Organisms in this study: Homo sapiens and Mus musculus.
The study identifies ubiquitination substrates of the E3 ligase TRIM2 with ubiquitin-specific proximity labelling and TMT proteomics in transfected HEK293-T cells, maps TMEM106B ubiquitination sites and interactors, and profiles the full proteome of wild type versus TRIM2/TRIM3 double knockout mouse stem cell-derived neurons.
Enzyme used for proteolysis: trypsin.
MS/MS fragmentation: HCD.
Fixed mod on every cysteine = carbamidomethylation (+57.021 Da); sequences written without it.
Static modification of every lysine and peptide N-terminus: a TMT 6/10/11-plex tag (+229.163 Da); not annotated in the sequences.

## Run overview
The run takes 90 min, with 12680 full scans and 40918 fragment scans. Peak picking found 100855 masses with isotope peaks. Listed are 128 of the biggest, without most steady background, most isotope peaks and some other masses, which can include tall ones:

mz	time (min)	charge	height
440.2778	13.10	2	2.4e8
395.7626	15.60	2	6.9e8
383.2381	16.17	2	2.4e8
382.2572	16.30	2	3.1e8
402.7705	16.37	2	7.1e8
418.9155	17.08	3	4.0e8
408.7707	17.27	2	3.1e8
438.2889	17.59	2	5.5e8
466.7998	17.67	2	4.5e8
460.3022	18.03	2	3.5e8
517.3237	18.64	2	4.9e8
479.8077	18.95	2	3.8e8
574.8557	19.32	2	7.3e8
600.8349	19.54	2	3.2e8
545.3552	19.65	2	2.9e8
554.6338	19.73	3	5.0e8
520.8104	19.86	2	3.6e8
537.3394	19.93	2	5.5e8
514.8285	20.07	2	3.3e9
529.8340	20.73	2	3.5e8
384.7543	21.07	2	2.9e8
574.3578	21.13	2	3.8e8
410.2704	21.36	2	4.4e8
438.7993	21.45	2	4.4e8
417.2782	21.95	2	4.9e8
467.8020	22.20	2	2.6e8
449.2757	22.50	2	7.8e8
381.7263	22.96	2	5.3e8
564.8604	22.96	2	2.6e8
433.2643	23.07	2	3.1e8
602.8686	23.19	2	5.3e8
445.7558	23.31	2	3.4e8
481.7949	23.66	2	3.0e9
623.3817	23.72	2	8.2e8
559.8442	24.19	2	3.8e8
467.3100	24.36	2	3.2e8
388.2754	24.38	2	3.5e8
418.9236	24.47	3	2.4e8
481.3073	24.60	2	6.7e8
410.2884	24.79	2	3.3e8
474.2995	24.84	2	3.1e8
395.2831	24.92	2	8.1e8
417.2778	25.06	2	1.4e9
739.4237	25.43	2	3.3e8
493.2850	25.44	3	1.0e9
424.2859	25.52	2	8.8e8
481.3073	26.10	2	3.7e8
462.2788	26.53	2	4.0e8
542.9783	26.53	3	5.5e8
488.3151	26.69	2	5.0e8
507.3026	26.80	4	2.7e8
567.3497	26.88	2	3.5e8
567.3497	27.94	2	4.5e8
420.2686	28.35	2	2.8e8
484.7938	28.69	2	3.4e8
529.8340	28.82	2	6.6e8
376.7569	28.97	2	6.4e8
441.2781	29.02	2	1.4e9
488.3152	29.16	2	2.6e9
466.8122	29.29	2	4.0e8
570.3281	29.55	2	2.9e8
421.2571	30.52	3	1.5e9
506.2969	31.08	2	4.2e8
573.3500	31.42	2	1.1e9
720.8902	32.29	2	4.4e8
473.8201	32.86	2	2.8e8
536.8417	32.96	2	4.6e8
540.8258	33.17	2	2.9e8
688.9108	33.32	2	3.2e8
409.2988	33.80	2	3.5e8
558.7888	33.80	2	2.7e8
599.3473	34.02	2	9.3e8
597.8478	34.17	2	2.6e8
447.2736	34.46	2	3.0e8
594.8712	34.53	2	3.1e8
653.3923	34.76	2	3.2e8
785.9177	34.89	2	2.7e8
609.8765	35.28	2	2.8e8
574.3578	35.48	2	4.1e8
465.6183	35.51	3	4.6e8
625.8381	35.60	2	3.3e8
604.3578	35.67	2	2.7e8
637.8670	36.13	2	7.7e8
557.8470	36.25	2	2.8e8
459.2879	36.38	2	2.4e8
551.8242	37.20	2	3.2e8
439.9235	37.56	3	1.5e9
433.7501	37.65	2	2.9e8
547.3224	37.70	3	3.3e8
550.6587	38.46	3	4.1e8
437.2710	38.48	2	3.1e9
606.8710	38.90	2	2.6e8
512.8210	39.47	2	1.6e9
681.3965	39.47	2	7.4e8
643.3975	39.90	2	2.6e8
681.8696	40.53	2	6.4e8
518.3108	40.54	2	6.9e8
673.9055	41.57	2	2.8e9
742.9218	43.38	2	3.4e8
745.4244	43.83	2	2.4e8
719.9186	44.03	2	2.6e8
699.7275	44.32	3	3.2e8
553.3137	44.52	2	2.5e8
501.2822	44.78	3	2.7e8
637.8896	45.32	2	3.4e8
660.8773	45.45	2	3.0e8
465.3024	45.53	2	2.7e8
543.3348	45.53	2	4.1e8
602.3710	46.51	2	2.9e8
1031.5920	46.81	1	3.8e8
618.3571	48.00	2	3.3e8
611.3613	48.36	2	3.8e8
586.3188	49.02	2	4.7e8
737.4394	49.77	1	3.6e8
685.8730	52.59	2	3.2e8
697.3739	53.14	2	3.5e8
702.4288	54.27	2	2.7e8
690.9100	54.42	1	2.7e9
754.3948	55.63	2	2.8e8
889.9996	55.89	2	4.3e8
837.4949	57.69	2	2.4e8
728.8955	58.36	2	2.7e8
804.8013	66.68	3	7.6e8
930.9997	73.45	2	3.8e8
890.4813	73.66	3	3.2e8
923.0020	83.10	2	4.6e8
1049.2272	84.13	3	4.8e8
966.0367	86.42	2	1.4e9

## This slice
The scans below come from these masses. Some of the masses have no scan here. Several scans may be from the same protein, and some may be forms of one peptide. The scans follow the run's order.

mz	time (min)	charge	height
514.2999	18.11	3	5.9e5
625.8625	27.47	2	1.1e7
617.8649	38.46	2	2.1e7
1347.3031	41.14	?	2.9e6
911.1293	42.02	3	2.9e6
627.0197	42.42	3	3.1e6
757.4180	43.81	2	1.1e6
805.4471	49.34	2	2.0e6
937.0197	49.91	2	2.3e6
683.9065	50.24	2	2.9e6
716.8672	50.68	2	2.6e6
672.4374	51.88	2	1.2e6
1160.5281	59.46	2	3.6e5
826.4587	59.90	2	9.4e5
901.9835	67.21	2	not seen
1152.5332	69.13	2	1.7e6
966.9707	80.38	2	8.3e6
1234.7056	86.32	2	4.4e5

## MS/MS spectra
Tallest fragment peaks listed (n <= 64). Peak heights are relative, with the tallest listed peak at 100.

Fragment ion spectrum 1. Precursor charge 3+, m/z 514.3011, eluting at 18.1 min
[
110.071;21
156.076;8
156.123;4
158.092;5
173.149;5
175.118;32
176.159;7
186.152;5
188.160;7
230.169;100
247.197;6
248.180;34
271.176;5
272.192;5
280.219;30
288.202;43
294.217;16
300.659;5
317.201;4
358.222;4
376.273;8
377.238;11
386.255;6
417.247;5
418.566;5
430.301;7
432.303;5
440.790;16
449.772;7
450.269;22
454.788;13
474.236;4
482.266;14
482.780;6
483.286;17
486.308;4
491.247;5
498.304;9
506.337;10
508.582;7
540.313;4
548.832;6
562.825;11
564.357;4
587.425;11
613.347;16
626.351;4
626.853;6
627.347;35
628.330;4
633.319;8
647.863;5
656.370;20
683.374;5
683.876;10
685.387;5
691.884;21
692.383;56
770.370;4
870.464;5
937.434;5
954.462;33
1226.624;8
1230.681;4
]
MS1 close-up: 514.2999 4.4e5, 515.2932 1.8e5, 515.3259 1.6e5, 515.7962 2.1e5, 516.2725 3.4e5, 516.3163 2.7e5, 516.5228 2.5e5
Peaks accounted for: 175.118 [y1], 288.202 [y2], 417.247 [y3], 633.319 [y5], 770.370 [y6], 954.462 [y8], 587.425 [b1], 294.217 [b1^2], 386.255 [b3^2], 454.788 [b4^2], 498.304 [b5^2], 562.825 [b6^2], 627.347 [b7^2], 158.092 [y1-NH3], 271.176 [y2-NH3], 937.434 [y8-NH3], 110.071 [immonium H], 230.169 [intact tag]
Proposed peptide: KPSHSEEIR, near certain, 99%
From: Cell cycle progression protein 1 (Ccpg1, Q640L3)

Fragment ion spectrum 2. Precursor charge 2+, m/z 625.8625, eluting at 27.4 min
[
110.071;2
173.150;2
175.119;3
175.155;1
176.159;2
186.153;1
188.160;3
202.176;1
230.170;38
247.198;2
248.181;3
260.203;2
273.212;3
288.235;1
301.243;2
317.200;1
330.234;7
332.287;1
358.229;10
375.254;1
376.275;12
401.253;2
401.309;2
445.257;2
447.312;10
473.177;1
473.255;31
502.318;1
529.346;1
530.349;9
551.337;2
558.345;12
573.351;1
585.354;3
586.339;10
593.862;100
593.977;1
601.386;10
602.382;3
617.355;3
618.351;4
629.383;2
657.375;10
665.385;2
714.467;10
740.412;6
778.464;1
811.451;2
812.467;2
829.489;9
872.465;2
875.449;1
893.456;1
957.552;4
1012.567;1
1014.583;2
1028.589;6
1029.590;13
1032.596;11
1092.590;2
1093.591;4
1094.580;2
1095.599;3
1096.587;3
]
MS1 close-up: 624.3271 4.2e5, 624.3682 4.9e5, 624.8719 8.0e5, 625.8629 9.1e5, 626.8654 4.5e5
Peaks accounted for: 376.275 [y1], 447.312 [y2], 665.385 [y4], 778.464 [y5], 358.229 [b1], 473.255 [b2], 586.339 [b3], 657.375 [b4], 875.449 [b6], 530.349 [y3-CH4SO], 601.386 [y4-CH4SO], 714.467 [y5-CH4SO], 740.412 [b5-CH4SO], 811.451 [b6-CH4SO], 330.234 [a1], 445.257 [a2], 558.345 [a3], 629.383 [a4], 593.862 [p-CH4SO^2], 617.355 [p-NH3^2], 230.170 [intact tag]
Proposed peptide: QDIAM(ox)AK, near certain, 99%
From: Signal recognition particle receptor subunit beta (Srprb, P47758)

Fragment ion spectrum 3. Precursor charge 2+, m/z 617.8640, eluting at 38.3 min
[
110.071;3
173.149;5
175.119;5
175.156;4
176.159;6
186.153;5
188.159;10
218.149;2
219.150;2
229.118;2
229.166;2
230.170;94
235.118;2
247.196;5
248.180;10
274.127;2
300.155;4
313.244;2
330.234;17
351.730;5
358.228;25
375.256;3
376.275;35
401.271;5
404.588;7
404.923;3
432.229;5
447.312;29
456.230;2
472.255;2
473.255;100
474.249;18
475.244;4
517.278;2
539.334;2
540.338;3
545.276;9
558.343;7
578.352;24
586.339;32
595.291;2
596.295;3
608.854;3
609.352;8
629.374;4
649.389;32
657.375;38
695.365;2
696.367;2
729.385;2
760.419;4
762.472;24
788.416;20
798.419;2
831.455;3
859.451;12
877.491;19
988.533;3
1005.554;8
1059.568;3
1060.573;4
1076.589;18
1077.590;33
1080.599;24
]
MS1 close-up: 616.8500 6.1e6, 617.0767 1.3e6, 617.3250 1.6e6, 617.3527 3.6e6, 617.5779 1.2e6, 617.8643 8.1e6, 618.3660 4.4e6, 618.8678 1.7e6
Compared with scan 2, the neutral mass is about 16.00 Da lighter. Shared peaks include that scan's b1, b2, b3, b4, y1 and y2. Shifted by that mass: scan 2's b6 to 859.451, y4 to 649.389, y5 to 762.472.
Peaks accounted for: 376.275 [y1], 447.312 [y2], 578.352 [y3], 649.389 [y4], 762.472 [y5], 358.228 [b1], 473.255 [b2], 586.339 [b3], 657.375 [b4], 788.416 [b5], 859.451 [b6], 456.230 [b2-NH3], 330.234 [a1], 558.343 [a3], 760.419 [a5], 831.455 [a6], 608.854 [p-H2O^2], 609.352 [p-NH3^2], 229.118 [int DI], 300.155 [int DIA], 230.170 [intact tag]
Proposed peptide: QDIAMAK, near certain, 99%
From: Signal recognition particle receptor subunit beta (Srprb, P47758)

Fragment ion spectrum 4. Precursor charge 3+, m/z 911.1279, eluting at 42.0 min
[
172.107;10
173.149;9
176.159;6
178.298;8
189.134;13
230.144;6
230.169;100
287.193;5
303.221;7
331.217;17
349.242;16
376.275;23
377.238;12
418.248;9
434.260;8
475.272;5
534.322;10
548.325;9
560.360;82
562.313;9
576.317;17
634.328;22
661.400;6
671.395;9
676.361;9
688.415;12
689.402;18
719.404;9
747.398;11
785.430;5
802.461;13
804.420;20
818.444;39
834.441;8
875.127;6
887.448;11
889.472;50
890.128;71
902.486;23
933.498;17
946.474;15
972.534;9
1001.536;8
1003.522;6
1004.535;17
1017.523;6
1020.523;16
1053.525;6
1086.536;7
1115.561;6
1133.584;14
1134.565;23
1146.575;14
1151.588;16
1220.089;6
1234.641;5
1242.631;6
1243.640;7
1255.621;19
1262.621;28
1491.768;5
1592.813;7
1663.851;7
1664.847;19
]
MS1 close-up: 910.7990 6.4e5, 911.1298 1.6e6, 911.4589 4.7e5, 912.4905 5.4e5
Peaks accounted for: 376.275 [y1], 560.360 [y3], 689.402 [y4], 331.217 [b1], 933.498 [b7], 671.395 [y4-H2O], 303.221 [a1], 230.169 [intact tag]
Proposed peptide: TVSISESEEPPLAEPEDEPSK picked at isotope +3, likely, 65%
From: Cell cycle progression protein 1 (Ccpg1, Q640L3), if the peptide is right

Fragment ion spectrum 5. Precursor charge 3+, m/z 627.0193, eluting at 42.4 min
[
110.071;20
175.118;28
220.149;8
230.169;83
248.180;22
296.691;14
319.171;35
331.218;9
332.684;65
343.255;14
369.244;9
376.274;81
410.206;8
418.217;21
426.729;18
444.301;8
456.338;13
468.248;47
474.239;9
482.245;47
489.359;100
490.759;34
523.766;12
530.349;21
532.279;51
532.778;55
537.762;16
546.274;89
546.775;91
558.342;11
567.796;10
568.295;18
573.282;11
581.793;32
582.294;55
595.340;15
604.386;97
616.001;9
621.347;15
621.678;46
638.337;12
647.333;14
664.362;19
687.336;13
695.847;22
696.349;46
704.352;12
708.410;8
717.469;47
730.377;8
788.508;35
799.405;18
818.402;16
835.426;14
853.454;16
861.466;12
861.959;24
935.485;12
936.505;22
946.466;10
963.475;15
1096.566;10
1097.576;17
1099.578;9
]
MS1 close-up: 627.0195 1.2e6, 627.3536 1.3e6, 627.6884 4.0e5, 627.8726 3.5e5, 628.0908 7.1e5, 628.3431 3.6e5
Peaks accounted for: 376.274 [y1], 489.359 [y2], 604.386 [y3], 717.469 [y4], 788.508 [y5], 664.362 [b3], 332.684 [b3^2], 835.426 [b5], 418.217 [b5^2], 963.475 [b6], 482.245 [b6^2], 546.274 [b7^2], 581.793 [b8^2], 638.337 [b9^2], 695.847 [b10^2], 647.333 [b3-NH3], 704.352 [b4-NH3], 818.402 [b5-NH3], 537.762 [b7-NH3^2], 573.282 [b8-NH3^2], 687.336 [b10-NH3^2], 935.485 [a6], 621.347 [p-NH3^3], 230.169 [intact tag], 546.775 [b7^2 13C]
Proposed peptide: RYDGNQQALDLK, near certain, 99%
From: Nuclear RNA export factor 1 (Nxf1, Q99JX7)

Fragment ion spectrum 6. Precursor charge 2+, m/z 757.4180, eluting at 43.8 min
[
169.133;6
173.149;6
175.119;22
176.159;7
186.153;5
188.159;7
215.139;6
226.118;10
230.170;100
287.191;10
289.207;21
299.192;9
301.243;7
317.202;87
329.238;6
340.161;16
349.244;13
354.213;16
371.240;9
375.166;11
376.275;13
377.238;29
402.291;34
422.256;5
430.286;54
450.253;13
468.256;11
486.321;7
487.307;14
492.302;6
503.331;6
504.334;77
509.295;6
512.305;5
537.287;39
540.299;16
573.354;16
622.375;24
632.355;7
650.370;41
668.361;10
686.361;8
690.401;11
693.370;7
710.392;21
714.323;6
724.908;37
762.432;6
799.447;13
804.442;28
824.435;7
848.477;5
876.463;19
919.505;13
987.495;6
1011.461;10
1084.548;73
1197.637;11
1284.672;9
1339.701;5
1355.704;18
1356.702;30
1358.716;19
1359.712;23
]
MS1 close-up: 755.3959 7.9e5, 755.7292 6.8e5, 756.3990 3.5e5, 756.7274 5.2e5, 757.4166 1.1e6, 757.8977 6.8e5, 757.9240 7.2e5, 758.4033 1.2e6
Peaks accounted for: 175.119 [y1], 371.240 [y3], 710.392 [y6], 824.435 [y7], 987.495 [y8], 1084.548 [y9], 1197.637 [y10], 317.202 [b1], 430.286 [b2], 690.401 [b4], 804.442 [b5], 354.213 [y3-NH3], 468.256 [y4-NH3], 693.370 [y6-NH3], 289.207 [a1], 402.291 [a2], 340.161 [int NPQ], 375.166 [int PYN], 714.323 [int PYNPQN], 230.170 [intact tag]
Proposed peptide: SIPYNPQNPVR, near certain, 99%
From: Nuclear RNA export factor 1 (Nxf1, Q99JX7)

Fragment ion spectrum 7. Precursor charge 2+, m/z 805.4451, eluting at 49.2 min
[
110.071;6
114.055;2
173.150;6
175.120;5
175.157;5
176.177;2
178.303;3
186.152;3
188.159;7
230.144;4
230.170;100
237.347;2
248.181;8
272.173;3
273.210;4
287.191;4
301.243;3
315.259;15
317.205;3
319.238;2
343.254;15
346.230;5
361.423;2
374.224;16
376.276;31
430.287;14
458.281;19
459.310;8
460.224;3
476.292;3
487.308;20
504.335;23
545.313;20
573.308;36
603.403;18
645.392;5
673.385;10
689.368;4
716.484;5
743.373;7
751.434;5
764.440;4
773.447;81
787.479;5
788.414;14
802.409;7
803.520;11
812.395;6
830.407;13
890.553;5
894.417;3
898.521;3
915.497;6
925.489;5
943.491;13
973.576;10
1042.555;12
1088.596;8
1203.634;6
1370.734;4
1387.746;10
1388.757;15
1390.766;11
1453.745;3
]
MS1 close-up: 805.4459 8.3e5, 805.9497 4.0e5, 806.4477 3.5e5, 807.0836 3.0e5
Peaks accounted for: 376.276 [y1], 504.335 [y2], 603.403 [y3], 716.484 [y4], 803.520 [y5], 890.553 [y6], 343.254 [b1], 458.281 [b2], 573.308 [b3], 487.308 [y2-NH3], 743.373 [b5-CH4SO], 830.407 [b6-CH4SO], 943.491 [b7-CH4SO], 315.259 [a1], 430.287 [a2], 545.313 [a3], 773.447 [p-CH4SO^2], 230.170 [intact tag]
Proposed peptide: LDDM(ox)SSIVQK, near certain, 99%
From: Nuclear RNA export factor 1 (Nxf1, Q99JX7)

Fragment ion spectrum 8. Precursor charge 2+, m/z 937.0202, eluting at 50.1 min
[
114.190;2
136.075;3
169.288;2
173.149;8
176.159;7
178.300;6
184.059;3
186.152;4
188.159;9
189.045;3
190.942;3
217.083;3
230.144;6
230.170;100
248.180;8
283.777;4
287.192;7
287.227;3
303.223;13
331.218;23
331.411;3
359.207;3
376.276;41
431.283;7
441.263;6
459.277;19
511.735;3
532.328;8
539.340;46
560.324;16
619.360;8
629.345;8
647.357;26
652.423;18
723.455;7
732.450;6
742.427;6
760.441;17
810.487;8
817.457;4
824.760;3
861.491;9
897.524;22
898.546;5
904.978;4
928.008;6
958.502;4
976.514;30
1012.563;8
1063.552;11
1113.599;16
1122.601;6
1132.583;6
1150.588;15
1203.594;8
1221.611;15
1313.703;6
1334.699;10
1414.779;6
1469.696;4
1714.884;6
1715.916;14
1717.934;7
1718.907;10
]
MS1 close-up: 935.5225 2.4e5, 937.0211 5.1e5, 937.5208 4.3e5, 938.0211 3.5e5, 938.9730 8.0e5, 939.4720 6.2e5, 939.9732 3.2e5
Peaks accounted for: 376.276 [y1], 539.340 [y2], 652.423 [y3], 723.455 [y4], 810.487 [y5], 897.524 [y6], 1113.599 [y8], 331.218 [b1], 459.277 [b2], 560.324 [b3], 647.357 [b4], 760.441 [b5], 861.491 [b6], 976.514 [b7], 1063.552 [b8], 1150.588 [b9], 1221.611 [b10], 1334.699 [b11], 441.263 [b2-H2O], 629.345 [b4-H2O], 742.427 [b5-H2O], 958.502 [b7-H2O], 303.223 [a1], 431.283 [a2], 532.328 [a3], 619.360 [a4], 732.450 [a5], 928.008 [p-H2O^2], 217.083 [int TD], 136.075 [immonium Y], 230.170 [intact tag]
Proposed peptide: TQTSITDSSAIYK, near certain, 99%
From: Signal recognition particle receptor subunit beta (Srprb, P47758)

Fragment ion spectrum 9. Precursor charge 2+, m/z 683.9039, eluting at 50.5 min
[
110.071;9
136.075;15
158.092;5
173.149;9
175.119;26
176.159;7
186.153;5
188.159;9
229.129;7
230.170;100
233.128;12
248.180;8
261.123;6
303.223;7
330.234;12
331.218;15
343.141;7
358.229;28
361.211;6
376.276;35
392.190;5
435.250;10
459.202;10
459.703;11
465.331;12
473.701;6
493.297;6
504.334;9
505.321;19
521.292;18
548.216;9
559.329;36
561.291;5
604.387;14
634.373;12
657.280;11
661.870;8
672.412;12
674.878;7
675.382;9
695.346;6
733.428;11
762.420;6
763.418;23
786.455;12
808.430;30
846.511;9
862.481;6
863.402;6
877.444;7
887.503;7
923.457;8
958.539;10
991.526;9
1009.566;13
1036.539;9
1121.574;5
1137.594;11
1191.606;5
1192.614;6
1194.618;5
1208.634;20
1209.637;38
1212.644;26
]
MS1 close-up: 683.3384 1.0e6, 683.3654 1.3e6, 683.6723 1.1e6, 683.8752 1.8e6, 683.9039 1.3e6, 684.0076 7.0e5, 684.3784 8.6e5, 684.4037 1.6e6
Peaks accounted for: 376.276 [y1], 505.321 [y2], 604.387 [y3], 733.428 [y4], 846.511 [y5], 1009.566 [y6], 358.229 [b1], 521.292 [b2], 634.373 [b3], 763.418 [b4], 862.481 [b5], 991.526 [b6], 330.234 [a1], 493.297 [a2], 675.382 [p-NH3^2], 136.075 [immonium Y], 230.170 [intact tag]
Proposed peptide: QYLEVEK, near certain, 99%
From: Cell cycle progression protein 1 (Ccpg1, Q640L3)

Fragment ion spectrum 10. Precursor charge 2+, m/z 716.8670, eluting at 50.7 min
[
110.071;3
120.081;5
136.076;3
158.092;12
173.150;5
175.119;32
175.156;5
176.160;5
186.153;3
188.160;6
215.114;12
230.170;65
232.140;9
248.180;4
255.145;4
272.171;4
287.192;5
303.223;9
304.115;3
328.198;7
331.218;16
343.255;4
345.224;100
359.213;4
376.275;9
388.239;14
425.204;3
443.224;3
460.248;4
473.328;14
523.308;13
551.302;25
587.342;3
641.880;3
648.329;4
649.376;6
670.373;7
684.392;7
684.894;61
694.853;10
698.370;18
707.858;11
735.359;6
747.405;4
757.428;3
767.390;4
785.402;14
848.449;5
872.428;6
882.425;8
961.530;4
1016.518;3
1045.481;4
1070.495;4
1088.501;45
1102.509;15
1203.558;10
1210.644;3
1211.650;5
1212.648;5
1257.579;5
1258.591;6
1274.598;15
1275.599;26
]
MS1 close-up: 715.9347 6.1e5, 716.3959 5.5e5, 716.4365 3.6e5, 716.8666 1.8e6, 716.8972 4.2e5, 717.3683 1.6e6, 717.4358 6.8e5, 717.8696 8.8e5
Peaks accounted for: 175.119 [y1], 232.140 [y2], 345.224 [y3], 460.248 [y4], 648.329 [y6], 735.359 [y7], 882.425 [y8], 1045.481 [y9], 1102.509 [y10], 331.218 [b1], 388.239 [b2], 551.302 [b3], 698.370 [b4], 785.402 [b5], 872.428 [b6], 1088.501 [b8], 1258.591 [b10], 158.092 [y1-NH3], 215.114 [y2-NH3], 328.198 [y3-NH3], 443.224 [y4-NH3], 767.390 [b5-H2O], 1070.495 [b8-H2O], 303.223 [a1], 523.308 [a3], 670.373 [a4], 707.858 [p-H2O^2], 304.115 [int STD], 120.081 [immonium F], 136.076 [immonium Y], 230.170 [intact tag]
Proposed peptide: TGYFSSTDLGR, near certain, 99%
From: Activating signal cointegrator 1 complex subunit 3 (Ascc3, E9PZJ8)

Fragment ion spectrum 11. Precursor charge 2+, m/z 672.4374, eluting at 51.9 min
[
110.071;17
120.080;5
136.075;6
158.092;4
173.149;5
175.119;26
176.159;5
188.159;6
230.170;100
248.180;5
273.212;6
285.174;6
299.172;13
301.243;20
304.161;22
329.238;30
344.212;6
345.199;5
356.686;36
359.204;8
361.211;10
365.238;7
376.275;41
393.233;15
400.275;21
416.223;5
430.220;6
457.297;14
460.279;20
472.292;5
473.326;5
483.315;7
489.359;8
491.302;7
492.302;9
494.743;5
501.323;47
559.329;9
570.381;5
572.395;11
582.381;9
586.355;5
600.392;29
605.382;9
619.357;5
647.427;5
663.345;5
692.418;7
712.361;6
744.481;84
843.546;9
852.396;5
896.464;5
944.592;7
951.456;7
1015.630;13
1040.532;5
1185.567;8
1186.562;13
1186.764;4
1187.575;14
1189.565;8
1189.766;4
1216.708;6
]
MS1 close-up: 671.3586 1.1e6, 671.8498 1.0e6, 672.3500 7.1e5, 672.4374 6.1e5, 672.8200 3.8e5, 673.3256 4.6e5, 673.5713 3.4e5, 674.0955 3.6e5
Peaks accounted for: 376.275 [y1], 489.359 [y2], 647.427 [y4], 744.481 [y5], 843.546 [y6], 944.592 [y7], 1015.630 [y8], 329.238 [b1], 400.275 [b2], 501.323 [b3], 600.392 [b4], 572.395 [y3-H2O], 483.315 [b3-H2O], 582.381 [b4-H2O], 301.243 [a1], 473.326 [a3], 230.170 [intact tag]
Proposed peptide: VATVPGTLK, near certain, 99%
From: Large ribosomal subunit protein uL30 (Rpl7, P14148)

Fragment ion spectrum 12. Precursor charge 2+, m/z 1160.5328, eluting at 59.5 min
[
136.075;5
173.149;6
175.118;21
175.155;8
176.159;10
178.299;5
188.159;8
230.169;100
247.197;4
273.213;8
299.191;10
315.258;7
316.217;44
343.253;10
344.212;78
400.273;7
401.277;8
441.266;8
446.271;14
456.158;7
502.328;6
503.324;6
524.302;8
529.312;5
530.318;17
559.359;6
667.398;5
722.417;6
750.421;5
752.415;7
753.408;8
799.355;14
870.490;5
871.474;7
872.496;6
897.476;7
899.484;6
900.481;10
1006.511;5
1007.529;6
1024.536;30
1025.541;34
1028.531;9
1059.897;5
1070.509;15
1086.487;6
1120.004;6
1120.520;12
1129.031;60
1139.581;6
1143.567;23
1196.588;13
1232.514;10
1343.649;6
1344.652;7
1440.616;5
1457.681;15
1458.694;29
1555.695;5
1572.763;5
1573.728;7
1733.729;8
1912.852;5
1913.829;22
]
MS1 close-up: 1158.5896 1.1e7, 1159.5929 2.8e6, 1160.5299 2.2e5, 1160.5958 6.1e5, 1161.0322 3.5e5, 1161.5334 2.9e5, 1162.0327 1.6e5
Peaks accounted for: 175.118 [y1], 446.271 [y4], 559.359 [y5], 722.417 [y6], 1024.536 [y9], 1139.581 [y10], 1196.588 [y11], 1343.649 [y12], 1457.681 [y13], 344.212 [b1], 441.266 [b2], 1007.529 [y9-NH3], 1555.695 [y14-NH3], 1912.852 [y17-CH4SO], 524.302 [b3-CH4SO], 799.355 [b5-CH4SO], 1232.514 [b9-CH4SO], 316.217 [a1], 136.075 [immonium Y], 230.169 [intact tag], 1025.541 [y9 13C], 1344.652 [y12 13C]
Proposed peptide: NPM(ox)CDNFGDQSSYISAIR, near certain, 99%
From: Nuclear RNA export factor 1 (Nxf1, Q99JX7)

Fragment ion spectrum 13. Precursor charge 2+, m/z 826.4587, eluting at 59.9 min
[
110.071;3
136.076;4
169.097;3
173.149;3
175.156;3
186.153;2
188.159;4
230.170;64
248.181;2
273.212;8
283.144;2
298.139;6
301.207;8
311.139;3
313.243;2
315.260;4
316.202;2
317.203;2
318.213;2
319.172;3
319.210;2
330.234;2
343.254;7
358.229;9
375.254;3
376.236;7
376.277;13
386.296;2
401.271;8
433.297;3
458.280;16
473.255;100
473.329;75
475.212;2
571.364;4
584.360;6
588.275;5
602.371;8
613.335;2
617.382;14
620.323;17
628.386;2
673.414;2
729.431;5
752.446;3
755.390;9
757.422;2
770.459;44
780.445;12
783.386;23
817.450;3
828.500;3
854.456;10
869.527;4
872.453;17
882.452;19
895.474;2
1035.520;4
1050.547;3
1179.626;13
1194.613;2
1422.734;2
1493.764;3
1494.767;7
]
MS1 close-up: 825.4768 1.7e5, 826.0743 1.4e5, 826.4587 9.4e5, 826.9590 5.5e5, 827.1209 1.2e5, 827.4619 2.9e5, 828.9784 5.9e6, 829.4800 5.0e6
Peaks accounted for: 376.277 [y1], 473.329 [y2], 602.371 [y3], 673.414 [y4], 770.459 [y5], 869.527 [y6], 301.207 [b1], 358.229 [b2], 473.255 [b3], 620.323 [b4], 783.386 [b5], 882.452 [b6], 1050.547 [b8], 584.360 [y3-H2O], 752.446 [y5-H2O], 273.212 [a1], 330.234 [a2], 755.390 [a5], 854.456 [a6], 817.450 [p-H2O^2], 169.097 [int PA], 283.144 [int FY-CO], 298.139 [int PAE], 311.139 [int FY], 136.076 [immonium Y], 230.170 [intact tag]
Proposed peptide: AGN(deam)FYVPAEPK, near certain, 99%
From: Large ribosomal subunit protein uL30 (Rpl7, P14148)

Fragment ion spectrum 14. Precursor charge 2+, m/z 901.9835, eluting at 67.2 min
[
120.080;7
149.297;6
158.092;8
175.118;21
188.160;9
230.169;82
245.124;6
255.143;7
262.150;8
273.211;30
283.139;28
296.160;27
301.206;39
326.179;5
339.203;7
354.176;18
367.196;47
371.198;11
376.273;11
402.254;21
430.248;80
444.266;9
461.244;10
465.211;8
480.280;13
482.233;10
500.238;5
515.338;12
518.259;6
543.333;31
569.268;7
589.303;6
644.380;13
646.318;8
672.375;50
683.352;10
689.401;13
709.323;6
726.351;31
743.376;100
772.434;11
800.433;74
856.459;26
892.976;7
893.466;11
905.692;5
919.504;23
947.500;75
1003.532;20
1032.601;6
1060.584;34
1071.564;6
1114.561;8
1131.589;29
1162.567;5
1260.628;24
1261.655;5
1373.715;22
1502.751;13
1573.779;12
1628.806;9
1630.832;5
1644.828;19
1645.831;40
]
Peaks accounted for: 175.118 [y1], 262.150 [y2], 461.244 [y4], 589.303 [y5], 743.376 [y7], 856.459 [y8], 1003.532 [y9], 1131.589 [y10], 1260.628 [y11], 1373.715 [y12], 1502.751 [y13], 301.206 [b1], 430.248 [b2], 543.333 [b3], 672.375 [b4], 800.433 [b5], 947.500 [b6], 1060.584 [b7], 158.092 [y1-NH3], 245.124 [y2-NH3], 726.351 [y7-NH3], 1114.561 [y10-NH3], 273.211 [a1], 402.254 [a2], 515.338 [a3], 644.380 [a4], 772.434 [a5], 919.504 [a6], 892.976 [p-H2O^2], 893.466 [p-NH3^2], 283.139 [int PGQ], 354.176 [int PGQA], 482.233 [int PGQAQ], 518.259 [int LEQF], 569.268 [int PGQAQS], 120.080 [immonium F], 230.169 [intact tag]
Proposed peptide: AELEQFIPGQAQSR, near certain, 99%
From: Cell cycle progression protein 1 (Ccpg1, Q640L3)

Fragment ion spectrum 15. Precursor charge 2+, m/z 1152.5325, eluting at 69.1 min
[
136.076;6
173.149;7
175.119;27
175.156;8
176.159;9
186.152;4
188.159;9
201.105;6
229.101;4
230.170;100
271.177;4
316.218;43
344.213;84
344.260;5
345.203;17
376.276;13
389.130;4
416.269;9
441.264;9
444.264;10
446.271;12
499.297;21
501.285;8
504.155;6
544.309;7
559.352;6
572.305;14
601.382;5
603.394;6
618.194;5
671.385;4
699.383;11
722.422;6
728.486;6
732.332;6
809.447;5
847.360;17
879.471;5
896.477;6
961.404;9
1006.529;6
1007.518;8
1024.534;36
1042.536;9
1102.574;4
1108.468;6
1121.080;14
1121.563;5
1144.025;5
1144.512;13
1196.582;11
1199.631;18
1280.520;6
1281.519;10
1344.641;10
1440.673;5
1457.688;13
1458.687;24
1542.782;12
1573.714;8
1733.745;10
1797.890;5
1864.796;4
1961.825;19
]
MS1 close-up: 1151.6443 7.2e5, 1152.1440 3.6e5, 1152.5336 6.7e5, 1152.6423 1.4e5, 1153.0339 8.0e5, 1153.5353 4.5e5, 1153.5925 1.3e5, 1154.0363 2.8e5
Compared with scan 12, this peptide measures about 16.00 Da lighter. Recurring here: scan 12's b2, y1, y4, y5, y6, y9, y11 and y13.
Peaks accounted for: 175.119 [y1], 446.271 [y4], 559.352 [y5], 722.422 [y6], 809.447 [y7], 896.477 [y8], 1024.534 [y9], 1196.582 [y11], 1457.688 [y13], 344.213 [b1], 441.264 [b2], 572.305 [b3], 732.332 [b4], 847.360 [b5], 961.404 [b6], 1108.468 [b7], 1280.520 [b9], 271.177 [y2-NH3], 1006.529 [y9-H2O], 1007.518 [y9-NH3], 1121.563 [y10-H2O], 1440.673 [y13-NH3], 316.218 [a1], 544.309 [a3], 1144.025 [p-NH3^2], 201.105 [int PM-CO], 229.101 [int PM], 389.130 [int PMC], 504.155 [int PMCD], 618.194 [int PMCDN], 136.076 [immonium Y], 230.170 [intact tag]
Proposed peptide: NPMCDNFGDQSSYISAIR, near certain, 99%
From: Nuclear RNA export factor 1 (Nxf1, Q99JX7)

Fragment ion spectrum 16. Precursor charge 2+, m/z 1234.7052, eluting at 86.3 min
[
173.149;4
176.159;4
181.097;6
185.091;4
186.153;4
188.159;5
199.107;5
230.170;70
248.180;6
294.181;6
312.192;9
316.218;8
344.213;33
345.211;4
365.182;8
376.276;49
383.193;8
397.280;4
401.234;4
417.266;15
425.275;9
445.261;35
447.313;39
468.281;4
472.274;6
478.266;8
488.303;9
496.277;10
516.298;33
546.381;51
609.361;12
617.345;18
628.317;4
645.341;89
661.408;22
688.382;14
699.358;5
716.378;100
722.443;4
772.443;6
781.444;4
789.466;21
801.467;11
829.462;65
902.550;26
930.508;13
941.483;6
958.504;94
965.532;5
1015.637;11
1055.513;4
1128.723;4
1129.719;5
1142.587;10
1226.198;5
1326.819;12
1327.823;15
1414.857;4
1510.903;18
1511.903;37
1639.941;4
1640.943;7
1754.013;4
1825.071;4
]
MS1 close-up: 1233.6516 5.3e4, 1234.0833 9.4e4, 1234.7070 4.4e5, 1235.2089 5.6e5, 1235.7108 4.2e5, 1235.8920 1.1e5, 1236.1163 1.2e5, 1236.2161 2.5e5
Peaks accounted for: 376.276 [y1], 447.313 [y2], 546.381 [y3], 661.408 [y4], 789.466 [y5], 902.550 [y6], 1015.637 [y7], 1128.723 [y8], 1326.819 [y10], 1510.903 [y12], 1639.941 [y13], 344.213 [b1], 445.261 [b2], 516.298 [b3], 645.341 [b4], 716.378 [b5], 829.462 [b6], 958.504 [b7], 1142.587 [b9], 772.443 [y5-NH3], 628.317 [b4-NH3], 941.483 [b7-NH3], 316.218 [a1], 417.266 [a2], 488.303 [a3], 617.345 [a4], 688.382 [a5], 801.467 [a6], 930.508 [a7], 1226.198 [p-NH3^2], 181.097 [int PT-H2O], 185.091 [int PS], 199.107 [int PT], 294.181 [int PTL-H2O], 312.192 [int PTL], 383.193 [int PSPT], 425.275 [int PTLI], 496.277 [int PSPTL], 609.361 [int PSPTLI], 230.170 [intact tag], 1129.719 [y8 13C], 1327.823 [y10 13C], 1640.943 [y13 13C]
Proposed peptide: NTAEALEPSPTLILQDVAK, near certain, 99%
From: Cd155 (Pvr, Q91WP1)

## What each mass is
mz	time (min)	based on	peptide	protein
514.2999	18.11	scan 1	KPSHSEEIR	Ccpg1
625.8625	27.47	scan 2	QDIAM(ox)AK	Srprb
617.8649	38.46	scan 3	QDIAMAK	Srprb
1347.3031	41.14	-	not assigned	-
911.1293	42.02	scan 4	TVSISESEEPPLAEPEDEPSK picked at isotope +3 (uncertain)	Ccpg1, if the peptide is right
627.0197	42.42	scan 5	RYDGNQQALDLK	Nxf1
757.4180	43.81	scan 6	SIPYNPQNPVR	Nxf1
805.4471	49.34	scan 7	LDDM(ox)SSIVQK	Nxf1
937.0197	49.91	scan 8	TQTSITDSSAIYK	Srprb
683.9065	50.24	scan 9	QYLEVEK	Ccpg1
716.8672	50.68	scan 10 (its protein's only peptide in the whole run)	TGYFSSTDLGR	Ascc3 (rests on one peptide)
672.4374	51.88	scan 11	VATVPGTLK	Rpl7
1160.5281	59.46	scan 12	NPM(ox)CDNFGDQSSYISAIR	Nxf1
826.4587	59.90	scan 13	AGN(deam)FYVPAEPK	Rpl7
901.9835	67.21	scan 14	AELEQFIPGQAQSR	Ccpg1
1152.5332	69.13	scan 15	NPMCDNFGDQSSYISAIR	Nxf1
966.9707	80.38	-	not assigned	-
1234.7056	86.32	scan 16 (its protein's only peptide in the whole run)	NTAEALEPSPTLILQDVAK	Pvr (rests on one peptide)

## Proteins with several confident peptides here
- Scans 1, 9 and 14: 3 peptides of Cell cycle progression protein 1 (Ccpg1, Q640L3). These scans cover residues 355-361, 397-410 and 596-604 of its 753 residues. Scan 4 may belong here too.
- Scans 2, 3 and 8: 2 peptides of Signal recognition particle receptor subunit beta (Srprb, P47758). These scans cover residues 90-102 and 180-186 of its 269 residues.
- Scans 5, 6, 7, 12 and 15: 4 peptides of Nuclear RNA export factor 1 (Nxf1, Q99JX7). These scans cover residues 218-229, 279-288, 324-341 and 418-428 of its 618 residues.
- Scans 11 and 13: 2 peptides of Large ribosomal subunit protein uL30 (Rpl7, P14148). These scans cover residues 11-19 and 100-110 of its 270 residues.